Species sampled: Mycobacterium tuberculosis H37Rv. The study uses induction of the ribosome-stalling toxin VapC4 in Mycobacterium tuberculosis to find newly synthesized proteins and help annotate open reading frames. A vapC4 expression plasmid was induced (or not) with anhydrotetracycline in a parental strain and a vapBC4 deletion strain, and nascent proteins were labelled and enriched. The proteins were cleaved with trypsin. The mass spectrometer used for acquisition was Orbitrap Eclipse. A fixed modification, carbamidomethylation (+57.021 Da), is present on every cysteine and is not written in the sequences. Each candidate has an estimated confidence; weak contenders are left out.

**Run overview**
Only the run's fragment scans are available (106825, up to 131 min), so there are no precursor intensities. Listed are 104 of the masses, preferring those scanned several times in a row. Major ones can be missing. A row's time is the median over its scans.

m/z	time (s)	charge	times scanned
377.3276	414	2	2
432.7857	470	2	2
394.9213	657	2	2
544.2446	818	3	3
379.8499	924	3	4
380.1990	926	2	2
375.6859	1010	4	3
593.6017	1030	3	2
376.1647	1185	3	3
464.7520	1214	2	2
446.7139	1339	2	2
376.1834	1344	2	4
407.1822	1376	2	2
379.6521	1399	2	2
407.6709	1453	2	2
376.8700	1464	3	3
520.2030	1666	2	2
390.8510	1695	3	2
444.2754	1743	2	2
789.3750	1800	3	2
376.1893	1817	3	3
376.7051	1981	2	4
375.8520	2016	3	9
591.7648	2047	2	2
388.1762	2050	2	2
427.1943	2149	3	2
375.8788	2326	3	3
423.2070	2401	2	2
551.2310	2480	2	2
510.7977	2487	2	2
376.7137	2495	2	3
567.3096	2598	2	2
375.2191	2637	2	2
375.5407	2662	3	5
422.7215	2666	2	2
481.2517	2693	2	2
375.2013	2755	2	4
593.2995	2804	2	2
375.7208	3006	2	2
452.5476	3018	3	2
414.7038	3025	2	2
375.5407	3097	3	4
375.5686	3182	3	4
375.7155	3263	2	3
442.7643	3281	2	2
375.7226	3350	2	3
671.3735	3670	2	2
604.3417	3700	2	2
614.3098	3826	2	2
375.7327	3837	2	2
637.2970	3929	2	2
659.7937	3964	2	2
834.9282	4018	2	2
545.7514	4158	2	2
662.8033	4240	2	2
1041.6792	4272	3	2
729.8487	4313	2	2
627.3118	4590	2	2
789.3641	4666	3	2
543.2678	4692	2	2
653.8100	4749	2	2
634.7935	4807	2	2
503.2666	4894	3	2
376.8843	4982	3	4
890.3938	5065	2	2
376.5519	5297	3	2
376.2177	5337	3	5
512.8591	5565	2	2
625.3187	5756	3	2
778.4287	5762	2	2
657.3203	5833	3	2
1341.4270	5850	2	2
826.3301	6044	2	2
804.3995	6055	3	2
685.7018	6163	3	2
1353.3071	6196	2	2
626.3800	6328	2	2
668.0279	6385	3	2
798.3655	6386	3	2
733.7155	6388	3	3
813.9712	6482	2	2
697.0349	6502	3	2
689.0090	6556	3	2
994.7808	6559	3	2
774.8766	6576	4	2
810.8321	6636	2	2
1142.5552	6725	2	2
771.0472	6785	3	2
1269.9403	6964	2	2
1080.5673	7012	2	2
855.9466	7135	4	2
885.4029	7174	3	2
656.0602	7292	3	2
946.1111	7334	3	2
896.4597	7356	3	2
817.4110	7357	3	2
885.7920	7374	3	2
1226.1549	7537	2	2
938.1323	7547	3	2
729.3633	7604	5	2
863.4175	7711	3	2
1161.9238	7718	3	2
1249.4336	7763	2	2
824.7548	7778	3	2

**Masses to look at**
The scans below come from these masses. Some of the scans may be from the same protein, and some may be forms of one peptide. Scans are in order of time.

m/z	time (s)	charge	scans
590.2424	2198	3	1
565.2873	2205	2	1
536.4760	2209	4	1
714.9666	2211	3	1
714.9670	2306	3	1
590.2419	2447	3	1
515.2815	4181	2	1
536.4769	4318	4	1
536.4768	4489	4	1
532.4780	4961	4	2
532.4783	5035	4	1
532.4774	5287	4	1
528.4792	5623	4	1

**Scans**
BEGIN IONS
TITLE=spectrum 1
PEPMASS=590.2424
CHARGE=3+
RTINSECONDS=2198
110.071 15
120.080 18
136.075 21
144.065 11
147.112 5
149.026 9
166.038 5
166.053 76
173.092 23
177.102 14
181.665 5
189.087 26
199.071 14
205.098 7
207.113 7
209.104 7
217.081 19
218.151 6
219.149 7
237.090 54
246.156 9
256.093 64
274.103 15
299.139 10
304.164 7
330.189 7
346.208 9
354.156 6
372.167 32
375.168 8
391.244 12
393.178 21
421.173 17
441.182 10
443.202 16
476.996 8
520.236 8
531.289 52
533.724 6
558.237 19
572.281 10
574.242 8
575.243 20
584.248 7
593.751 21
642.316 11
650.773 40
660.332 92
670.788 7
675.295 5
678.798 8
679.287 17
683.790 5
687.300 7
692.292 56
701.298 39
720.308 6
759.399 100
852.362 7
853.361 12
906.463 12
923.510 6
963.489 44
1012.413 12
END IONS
What each peak is: 166.053 is y1, 237.090 is y2, 372.167 is b3, 443.202 is b4, 574.242 is b5, 558.237 is b10^2, 593.751 is b11^2, 650.773 is b12^2, 701.298 is b13^2, 173.092 is y2-CH4SO, 354.156 is b3-H2O, 692.292 is b13-H2O^2, 207.113 is a2, 584.248 is precursor-H2O^3, 110.071 is immonium H, 136.075 is immonium Y
Hits:
* AYHAMSSTHEANTMAM(+15.99)	0.99
Protein: ESAT-6-like protein EsxH (esxH, P9WNK3)

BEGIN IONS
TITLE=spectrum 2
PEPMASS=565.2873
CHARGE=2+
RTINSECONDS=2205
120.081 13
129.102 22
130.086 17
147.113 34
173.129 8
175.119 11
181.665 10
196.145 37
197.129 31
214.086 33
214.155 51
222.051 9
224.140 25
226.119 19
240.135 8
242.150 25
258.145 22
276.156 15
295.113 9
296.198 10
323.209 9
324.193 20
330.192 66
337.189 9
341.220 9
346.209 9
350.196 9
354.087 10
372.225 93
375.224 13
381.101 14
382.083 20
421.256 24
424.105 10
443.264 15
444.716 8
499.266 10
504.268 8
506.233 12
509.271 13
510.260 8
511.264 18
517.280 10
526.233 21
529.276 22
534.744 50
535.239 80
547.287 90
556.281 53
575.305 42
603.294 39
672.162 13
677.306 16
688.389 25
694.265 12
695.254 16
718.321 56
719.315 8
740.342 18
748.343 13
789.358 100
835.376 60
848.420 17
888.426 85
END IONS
What each peak is: 147.113 is y1, 372.225 is y3, 443.264 is y4, 603.294 is y5, 718.321 is y6, 789.358 is y7, 888.426 is y8, 444.716 is y8^2, 242.150 is b2, 341.220 is b3, 129.102 is y1-H2O, 130.086 is y1-NH3, 258.145 is y2-NH3, 224.140 is b2-H2O, 323.209 is b3-H2O, 324.193 is b3-NH3, 509.271 is b5-H2O, 510.260 is b5-NH3, 740.342 is b7-H2O, 214.155 is a2, 556.281 is precursor-H2O^2, 226.119 is PQ internal
Hits:
* QLVADCAPQK	0.99
Protein: Possible oxidoreductase (Rv0139, P96816)

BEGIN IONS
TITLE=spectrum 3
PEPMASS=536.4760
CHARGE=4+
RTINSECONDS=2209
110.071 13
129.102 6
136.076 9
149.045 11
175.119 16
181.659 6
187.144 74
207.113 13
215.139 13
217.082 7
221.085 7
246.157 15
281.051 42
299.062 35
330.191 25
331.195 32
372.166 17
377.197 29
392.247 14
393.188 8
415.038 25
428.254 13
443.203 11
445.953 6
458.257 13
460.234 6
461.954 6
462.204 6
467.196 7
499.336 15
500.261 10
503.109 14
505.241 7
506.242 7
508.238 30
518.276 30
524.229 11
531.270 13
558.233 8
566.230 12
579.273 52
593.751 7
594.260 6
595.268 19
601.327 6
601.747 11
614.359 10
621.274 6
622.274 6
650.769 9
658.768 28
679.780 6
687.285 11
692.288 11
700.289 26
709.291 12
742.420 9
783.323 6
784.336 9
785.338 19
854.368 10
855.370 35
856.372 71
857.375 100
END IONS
What each peak is: 175.119 is y1, 246.157 is y2, 377.197 is y3, 508.238 is y4, 579.273 is y5, 372.166 is b3, 443.203 is b4, 566.230 is b10^2, 601.747 is b11^2, 658.768 is b12^2, 709.291 is b13^2, 700.289 is b13-H2O^2, 207.113 is a2, 110.071 is immonium H, 136.076 is immonium Y
Hits:
* AYHAM(+15.99)SSTHEANTM(+15.99)AMMAR	0.75
* AYHAM(+15.99)SSTHEANTMAM(+15.99)MAR	0.10
* AYHAM(+15.99)SSTHEANTMAMM(+15.99)AR	0.05
Too few site-determining ions to place the modification firmly.
Protein: ESAT-6-like protein EsxH (esxH, P9WNK3)

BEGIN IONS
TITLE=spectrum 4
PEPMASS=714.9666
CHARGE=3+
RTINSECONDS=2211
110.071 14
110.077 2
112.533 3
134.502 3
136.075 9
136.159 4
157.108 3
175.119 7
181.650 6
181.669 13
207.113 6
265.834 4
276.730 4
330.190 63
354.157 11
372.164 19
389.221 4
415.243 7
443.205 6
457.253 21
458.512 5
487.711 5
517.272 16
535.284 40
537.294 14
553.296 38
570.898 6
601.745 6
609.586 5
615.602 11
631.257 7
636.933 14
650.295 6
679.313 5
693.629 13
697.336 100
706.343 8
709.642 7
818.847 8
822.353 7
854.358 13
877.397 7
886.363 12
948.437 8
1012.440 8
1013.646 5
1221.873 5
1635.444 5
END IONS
What each peak is: 175.119 is y1, 1012.440 is y9, 886.363 is y16^2, 636.933 is y17^3, 372.164 is b3, 443.205 is b4, 601.745 is b11^2, 157.108 is y1-H2O, 877.397 is y8-CH4SO, 948.437 is y9-CH4SO, 631.257 is y11-NH3^2, 354.157 is b3-H2O, 207.113 is a2, 693.629 is precursor-CH4SO^3, 110.071 is immonium H, 136.075 is immonium Y
Hits:
* AYHAM(+15.99)SSTHEANTM(+15.99)AMMAR	0.40
* AYHAM(+15.99)SSTHEANTMAM(+15.99)MAR	0.30
* AYHAM(+15.99)SSTHEANTMAMM(+15.99)AR	0.15
Too few site-determining ions to place the modification firmly.
Protein: ESAT-6-like protein EsxH (esxH, P9WNK3)

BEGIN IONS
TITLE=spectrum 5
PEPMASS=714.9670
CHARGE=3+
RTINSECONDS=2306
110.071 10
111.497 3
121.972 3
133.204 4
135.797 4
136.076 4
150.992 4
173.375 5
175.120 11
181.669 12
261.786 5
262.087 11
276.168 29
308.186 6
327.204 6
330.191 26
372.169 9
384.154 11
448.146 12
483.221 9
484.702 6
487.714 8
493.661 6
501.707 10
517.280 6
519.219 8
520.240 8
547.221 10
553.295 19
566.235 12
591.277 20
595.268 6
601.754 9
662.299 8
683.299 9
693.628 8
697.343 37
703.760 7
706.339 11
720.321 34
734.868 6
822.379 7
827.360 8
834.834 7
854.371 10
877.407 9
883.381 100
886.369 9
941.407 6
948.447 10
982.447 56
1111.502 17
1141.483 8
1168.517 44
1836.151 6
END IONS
What each peak is: 175.120 is y1, 595.268 is y5, 827.360 is y7, 941.407 is y8, 1141.483 is y10, 886.369 is y16^2, 372.169 is b3, 501.707 is b9^2, 566.235 is b10^2, 601.754 is b11^2, 877.407 is y8-CH4SO, 948.447 is y9-CH4SO, 854.371 is y16-CH4SO^2, 110.071 is immonium H, 136.076 is immonium Y
Hits:
* AYHAM(+15.99)SSTHEANTMAMM(+15.99)AR	0.45
* AYHAM(+15.99)SSTHEANTMAM(+15.99)MAR	0.40
Too few site-determining ions to place the modification firmly.
Protein: ESAT-6-like protein EsxH (esxH, P9WNK3)

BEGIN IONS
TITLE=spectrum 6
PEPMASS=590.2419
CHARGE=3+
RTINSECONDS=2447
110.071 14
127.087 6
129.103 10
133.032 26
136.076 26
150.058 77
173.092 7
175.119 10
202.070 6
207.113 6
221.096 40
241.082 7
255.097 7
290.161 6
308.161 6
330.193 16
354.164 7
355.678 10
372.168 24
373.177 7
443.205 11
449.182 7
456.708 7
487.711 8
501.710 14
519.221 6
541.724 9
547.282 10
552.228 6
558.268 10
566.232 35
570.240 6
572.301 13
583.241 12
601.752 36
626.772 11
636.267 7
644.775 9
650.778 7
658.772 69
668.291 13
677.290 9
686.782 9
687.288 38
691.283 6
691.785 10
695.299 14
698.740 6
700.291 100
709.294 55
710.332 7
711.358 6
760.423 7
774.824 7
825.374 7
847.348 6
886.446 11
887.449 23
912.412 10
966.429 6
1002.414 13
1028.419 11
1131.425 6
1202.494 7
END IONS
What each peak is: 150.058 is y1, 221.096 is y2, 372.168 is b3, 443.205 is b4, 1002.414 is b9, 501.710 is b9^2, 566.232 is b10^2, 1202.494 is b11, 601.752 is b11^2, 658.772 is b12^2, 709.294 is b13^2, 774.824 is b14^2, 847.348 is b8-H2O, 700.291 is b13-H2O^2, 207.113 is a2, 110.071 is immonium H, 136.076 is immonium Y
Hits:
* AYHAM(+15.99)SSTHEANTMAM	0.99
Protein: ESAT-6-like protein EsxH (esxH, P9WNK3)

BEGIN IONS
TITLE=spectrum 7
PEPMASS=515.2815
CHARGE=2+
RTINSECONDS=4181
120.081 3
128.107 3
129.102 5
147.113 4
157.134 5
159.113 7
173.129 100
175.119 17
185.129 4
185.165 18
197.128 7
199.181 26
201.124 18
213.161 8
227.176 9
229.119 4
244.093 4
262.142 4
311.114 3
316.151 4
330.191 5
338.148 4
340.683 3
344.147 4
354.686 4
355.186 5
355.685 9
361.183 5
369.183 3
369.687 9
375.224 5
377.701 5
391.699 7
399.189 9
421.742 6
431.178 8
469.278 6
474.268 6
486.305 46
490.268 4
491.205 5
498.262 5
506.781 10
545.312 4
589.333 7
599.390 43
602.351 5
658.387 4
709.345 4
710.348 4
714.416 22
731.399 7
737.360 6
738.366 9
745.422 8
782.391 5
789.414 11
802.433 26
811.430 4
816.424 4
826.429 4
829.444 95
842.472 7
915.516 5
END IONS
What each peak is: 175.119 is y1, 486.305 is y4, 599.390 is y5, 714.416 is y6, 829.444 is y7, 201.124 is b2, 316.151 is b3, 431.178 is b4, 469.278 is y4-NH3, 811.430 is y7-H2O, 173.129 is a2, 229.119 is ID internal, 344.147 is IDD internal
Hits:
* SIDDLPLTR	0.99
Protein: Possible oxidoreductase (Rv0139, P96816)
Probable second peptide in the scan: LLAEGGLIDK/2 at m/z 514.80, with 147.113 is y1, 227.176 is b2, 262.142 is y2, 375.224 is y3, 602.351 is y6, 731.399 is y7, 802.433 is y8, 915.516 is y9

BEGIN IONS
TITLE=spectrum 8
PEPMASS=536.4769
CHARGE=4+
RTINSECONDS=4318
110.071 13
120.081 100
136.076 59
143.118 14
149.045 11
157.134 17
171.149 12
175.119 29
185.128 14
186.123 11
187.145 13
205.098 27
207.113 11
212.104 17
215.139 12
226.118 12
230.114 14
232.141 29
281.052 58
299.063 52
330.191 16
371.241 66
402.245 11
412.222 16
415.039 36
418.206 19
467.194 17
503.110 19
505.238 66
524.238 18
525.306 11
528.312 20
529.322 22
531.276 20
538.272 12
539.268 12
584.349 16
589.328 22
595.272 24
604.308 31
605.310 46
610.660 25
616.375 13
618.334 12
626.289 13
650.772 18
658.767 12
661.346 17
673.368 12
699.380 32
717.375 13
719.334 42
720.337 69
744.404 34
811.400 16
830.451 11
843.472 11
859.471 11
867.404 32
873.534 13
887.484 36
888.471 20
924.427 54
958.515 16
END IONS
What each peak is: 175.119 is y1, 524.238 is y4, 595.272 is y5, 650.772 is b12^2, 207.113 is a2, 110.071 is immonium H, 136.076 is immonium Y
Hits:
* AYHAMSSTHEANTM(+15.99)AMM(+15.99)AR	0.25
* AYHAMSSTHEANTM(+15.99)AM(+15.99)MAR	0.15
* AYHAM(+15.99)SSTHEANTMAMM(+15.99)AR	0.10
* AYHAM(+15.99)SSTHEANTMAM(+15.99)MAR	0.10
Too few site-determining ions to place the modification firmly.
Protein: ESAT-6-like protein EsxH (esxH, P9WNK3), if the peptide is right
Probable second peptide in the scan: FGFDVSADGR/2 at m/z 535.75, with 205.098 is b2, 232.141 is y2, 418.206 is y4, 467.194 is b4, 505.238 is y5, 604.308 is y6, 719.334 is y7

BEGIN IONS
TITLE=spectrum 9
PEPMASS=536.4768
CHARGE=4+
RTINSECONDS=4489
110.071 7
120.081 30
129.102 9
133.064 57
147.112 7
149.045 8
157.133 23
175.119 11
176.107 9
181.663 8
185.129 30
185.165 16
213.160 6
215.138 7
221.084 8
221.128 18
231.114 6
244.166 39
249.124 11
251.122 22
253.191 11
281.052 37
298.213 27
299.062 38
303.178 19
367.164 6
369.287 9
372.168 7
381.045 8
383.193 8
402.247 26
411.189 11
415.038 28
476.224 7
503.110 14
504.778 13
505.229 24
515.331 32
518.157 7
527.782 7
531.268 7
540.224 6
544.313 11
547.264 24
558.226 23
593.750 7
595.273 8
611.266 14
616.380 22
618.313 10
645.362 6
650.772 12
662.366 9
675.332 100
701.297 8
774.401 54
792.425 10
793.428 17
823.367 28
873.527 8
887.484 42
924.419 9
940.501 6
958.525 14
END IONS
Against scan 1, the neutral mass is about 374.17 Da heavier. Shared peaks include that scan's b3, b10^2, b11^2, b12^2 and b13^2. Moved by the same mass: scan 1's y1 to 540.224 (y4 here), y2 to 611.266 (y5 here).
What each peak is: 175.119 is y1, 540.224 is y4, 611.266 is y5, 372.168 is b3, 558.226 is b10^2, 593.750 is b11^2, 650.772 is b12^2, 701.297 is b13^2, 547.264 is y5-CH4SO, 110.071 is immonium H
Hits:
* AYHAMSSTHEANTMAM(+15.99)M(+15.99)AR	0.80
Protein: ESAT-6-like protein EsxH (esxH, P9WNK3), if the peptide is right
Probable second peptide in the scan: LALVGLGGDEK/2 at m/z 536.31, with 147.112 is y1, 185.129 is b2, 298.213 is b3, 505.229 is y5, 618.313 is y6, 675.332 is y7, 774.401 is y8, 887.484 is y9, 958.525 is y10

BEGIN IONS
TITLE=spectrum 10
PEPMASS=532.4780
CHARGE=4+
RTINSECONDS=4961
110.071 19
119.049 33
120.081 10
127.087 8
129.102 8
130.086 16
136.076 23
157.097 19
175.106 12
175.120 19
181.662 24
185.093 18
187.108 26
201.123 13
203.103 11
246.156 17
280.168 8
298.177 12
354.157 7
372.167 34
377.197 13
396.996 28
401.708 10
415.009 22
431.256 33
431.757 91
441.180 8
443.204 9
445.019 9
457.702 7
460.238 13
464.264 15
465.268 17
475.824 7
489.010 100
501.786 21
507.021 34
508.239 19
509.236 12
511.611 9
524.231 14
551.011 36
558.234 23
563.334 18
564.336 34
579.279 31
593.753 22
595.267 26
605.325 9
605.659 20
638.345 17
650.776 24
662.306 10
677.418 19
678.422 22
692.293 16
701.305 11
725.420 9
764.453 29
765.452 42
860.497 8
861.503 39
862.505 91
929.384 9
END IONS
Against scan 1, this peptide measures about 358.18 Da heavier. Recurring here: that scan's b3, b4, b10^2, b11^2, b12^2 and b13^2.
What each peak is: 175.120 is y1, 246.156 is y2, 377.197 is y3, 508.239 is y4, 579.279 is y5, 372.167 is b3, 443.204 is b4, 558.234 is b10^2, 593.753 is b11^2, 650.776 is b12^2, 701.305 is b13^2, 354.157 is b3-H2O, 692.293 is b13-H2O^2, 110.071 is immonium H, 136.076 is immonium Y
Hits:
* AYHAMSSTHEANTM(+15.99)AMMAR	0.80
* AYHAMSSTHEANTMAM(+15.99)MAR	0.15
Too few site-determining ions to place the modification firmly.
Protein: ESAT-6-like protein EsxH (esxH, P9WNK3)

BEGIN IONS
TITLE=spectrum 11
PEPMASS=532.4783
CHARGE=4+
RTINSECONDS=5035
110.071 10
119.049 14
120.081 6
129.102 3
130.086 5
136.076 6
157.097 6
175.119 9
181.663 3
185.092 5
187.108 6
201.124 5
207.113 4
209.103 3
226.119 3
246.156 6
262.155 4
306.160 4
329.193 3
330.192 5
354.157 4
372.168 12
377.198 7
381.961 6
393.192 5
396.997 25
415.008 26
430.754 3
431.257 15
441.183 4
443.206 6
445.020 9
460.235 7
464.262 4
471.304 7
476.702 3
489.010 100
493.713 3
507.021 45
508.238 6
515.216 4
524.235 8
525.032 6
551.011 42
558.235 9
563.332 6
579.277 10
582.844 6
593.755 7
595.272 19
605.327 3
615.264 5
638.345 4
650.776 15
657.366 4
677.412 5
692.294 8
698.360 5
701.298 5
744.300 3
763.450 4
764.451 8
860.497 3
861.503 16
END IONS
What each peak is: 175.119 is y1, 246.156 is y2, 393.192 is y3, 524.235 is y4, 595.272 is y5, 372.168 is b3, 443.206 is b4, 493.713 is b9^2, 558.235 is b10^2, 593.755 is b11^2, 650.776 is b12^2, 701.298 is b13^2, 329.193 is y3-CH4SO, 460.235 is y4-CH4SO, 354.157 is b3-H2O, 692.294 is b13-H2O^2, 207.113 is a2, 110.071 is immonium H, 136.076 is immonium Y
Hits:
* AYHAMSSTHEANTMAMM(+15.99)AR	0.35
* AYHAMSSTHEANTMAM(+15.99)MAR	0.35
* AYHAMSSTHEANTM(+15.99)AMMAR	0.25
Too few site-determining ions to place the modification firmly.
Protein: ESAT-6-like protein EsxH (esxH, P9WNK3)

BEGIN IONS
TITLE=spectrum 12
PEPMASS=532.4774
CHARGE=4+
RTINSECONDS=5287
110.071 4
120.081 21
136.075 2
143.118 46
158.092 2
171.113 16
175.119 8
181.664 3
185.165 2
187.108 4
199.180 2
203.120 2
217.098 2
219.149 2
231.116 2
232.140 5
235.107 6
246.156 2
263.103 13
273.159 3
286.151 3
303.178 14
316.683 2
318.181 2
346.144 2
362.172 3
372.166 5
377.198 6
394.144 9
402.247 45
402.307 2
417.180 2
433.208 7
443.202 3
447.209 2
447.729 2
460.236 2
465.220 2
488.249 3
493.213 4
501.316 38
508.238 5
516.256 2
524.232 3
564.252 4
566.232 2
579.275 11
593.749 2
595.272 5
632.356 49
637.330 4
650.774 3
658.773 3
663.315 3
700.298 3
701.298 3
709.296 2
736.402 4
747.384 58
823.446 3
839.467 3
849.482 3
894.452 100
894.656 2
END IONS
What each peak is: 175.119 is y1, 246.156 is y2, 377.198 is y3, 508.238 is y4, 579.275 is y5, 235.107 is b2, 372.166 is b3, 443.202 is b4, 593.749 is b11^2, 650.774 is b12^2, 701.298 is b13^2, 158.092 is y1-NH3, 217.098 is b2-H2O, 110.071 is immonium H, 136.075 is immonium Y
Hits:
* AYHAMSSTHEANTM(+15.99)AMMAR	0.50
* AYHAM(+15.99)SSTHEANTMAMMAR	0.30
* AYHAMSSTHEANTMAM(+15.99)MAR	0.10
Too few site-determining ions to place the modification firmly.
Protein: ESAT-6-like protein EsxH (esxH, P9WNK3)
Probable second peptide in the scan: AVFDMVVAGR/2 at m/z 532.78, with 171.113 is b2, 232.140 is y2, 303.178 is y3, 318.181 is b3, 402.247 is y4, 433.208 is b4, 501.316 is y5, 564.252 is b5, 632.356 is y6, 663.315 is b6, 747.384 is y7, 894.452 is y8

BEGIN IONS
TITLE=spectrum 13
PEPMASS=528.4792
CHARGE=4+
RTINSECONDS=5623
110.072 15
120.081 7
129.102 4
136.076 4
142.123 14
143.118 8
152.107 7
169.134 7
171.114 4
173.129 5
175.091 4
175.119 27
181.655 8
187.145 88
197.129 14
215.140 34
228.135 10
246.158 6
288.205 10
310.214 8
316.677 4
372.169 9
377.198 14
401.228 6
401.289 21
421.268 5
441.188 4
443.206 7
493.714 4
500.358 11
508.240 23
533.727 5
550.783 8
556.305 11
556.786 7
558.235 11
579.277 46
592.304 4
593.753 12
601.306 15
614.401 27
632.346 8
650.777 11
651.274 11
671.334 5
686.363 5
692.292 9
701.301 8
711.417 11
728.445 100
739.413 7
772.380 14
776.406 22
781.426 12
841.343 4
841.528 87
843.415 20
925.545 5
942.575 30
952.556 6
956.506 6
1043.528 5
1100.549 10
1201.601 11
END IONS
Relative to scan 1, the neutral mass is about 342.18 Da heavier. Shared peaks include that scan's b3, b4, b10^2, b11^2, b12^2 and b13^2. Shifted by that mass: scan 1's y1 to 508.240 (y4 here), y2 to 579.277 (y5 here).
What each peak is: 175.119 is y1, 246.158 is y2, 377.198 is y3, 508.240 is y4, 579.277 is y5, 372.169 is b3, 443.206 is b4, 493.714 is b9^2, 558.235 is b10^2, 593.753 is b11^2, 650.777 is b12^2, 701.301 is b13^2, 692.292 is b13-H2O^2, 110.072 is immonium H, 136.076 is immonium Y, 651.274 is b12^2 M+1
Hits:
* AYHAMSSTHEANTMAMMAR	0.99
Protein: ESAT-6-like protein EsxH (esxH, P9WNK3)
Probable second peptide in the scan: LTINNVLLR/2 at m/z 528.33, with 215.140 is b2, 288.205 is y2, 401.289 is y3, 500.358 is y4, 614.401 is y5, 728.445 is y6, 841.528 is y7, 942.575 is y8

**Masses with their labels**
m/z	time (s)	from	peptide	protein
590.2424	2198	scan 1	AYHAMSSTHEANTMAM(+15.99)	esxH
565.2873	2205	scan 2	QLVADCAPQK	Possible oxidoreductase (P96816)
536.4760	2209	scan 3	AYHAM(+15.99)SSTHEANTM(+15.99)AMMAR (site uncertain)	esxH
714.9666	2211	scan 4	AYHAM(+15.99)SSTHEANTM(+15.99)AMMAR (site uncertain)	esxH
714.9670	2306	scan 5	AYHAM(+15.99)SSTHEANTMAMM(+15.99)AR (site uncertain)	esxH
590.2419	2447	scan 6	AYHAM(+15.99)SSTHEANTMAM	esxH
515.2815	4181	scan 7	SIDDLPLTR	Possible oxidoreductase (P96816)
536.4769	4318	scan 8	AYHAMSSTHEANTM(+15.99)AMM(+15.99)AR (only a guess)	esxH, if the peptide is right
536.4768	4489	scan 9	AYHAMSSTHEANTMAM(+15.99)M(+15.99)AR (uncertain)	esxH, if the peptide is right
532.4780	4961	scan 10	AYHAMSSTHEANTM(+15.99)AMMAR (site uncertain)	esxH
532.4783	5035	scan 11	AYHAMSSTHEANTMAMM(+15.99)AR (site uncertain)	esxH
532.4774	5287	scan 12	AYHAMSSTHEANTM(+15.99)AMMAR (site uncertain)	esxH
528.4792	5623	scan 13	AYHAMSSTHEANTMAMMAR	esxH

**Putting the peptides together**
- Scans 1, 3, 4, 5, 6, 10, 11, 12 and 13: 2 peptides of ESAT-6-like protein EsxH (esxH, P9WNK3). These scans cover residues 68-86 of its 96 residues. Scans 8 and 9 may belong here too.
- Scans 2 and 7: 2 peptides of Possible oxidoreductase (Rv0139, P96816). These scans cover residues 21-30 and 45-53 of its 340 residues.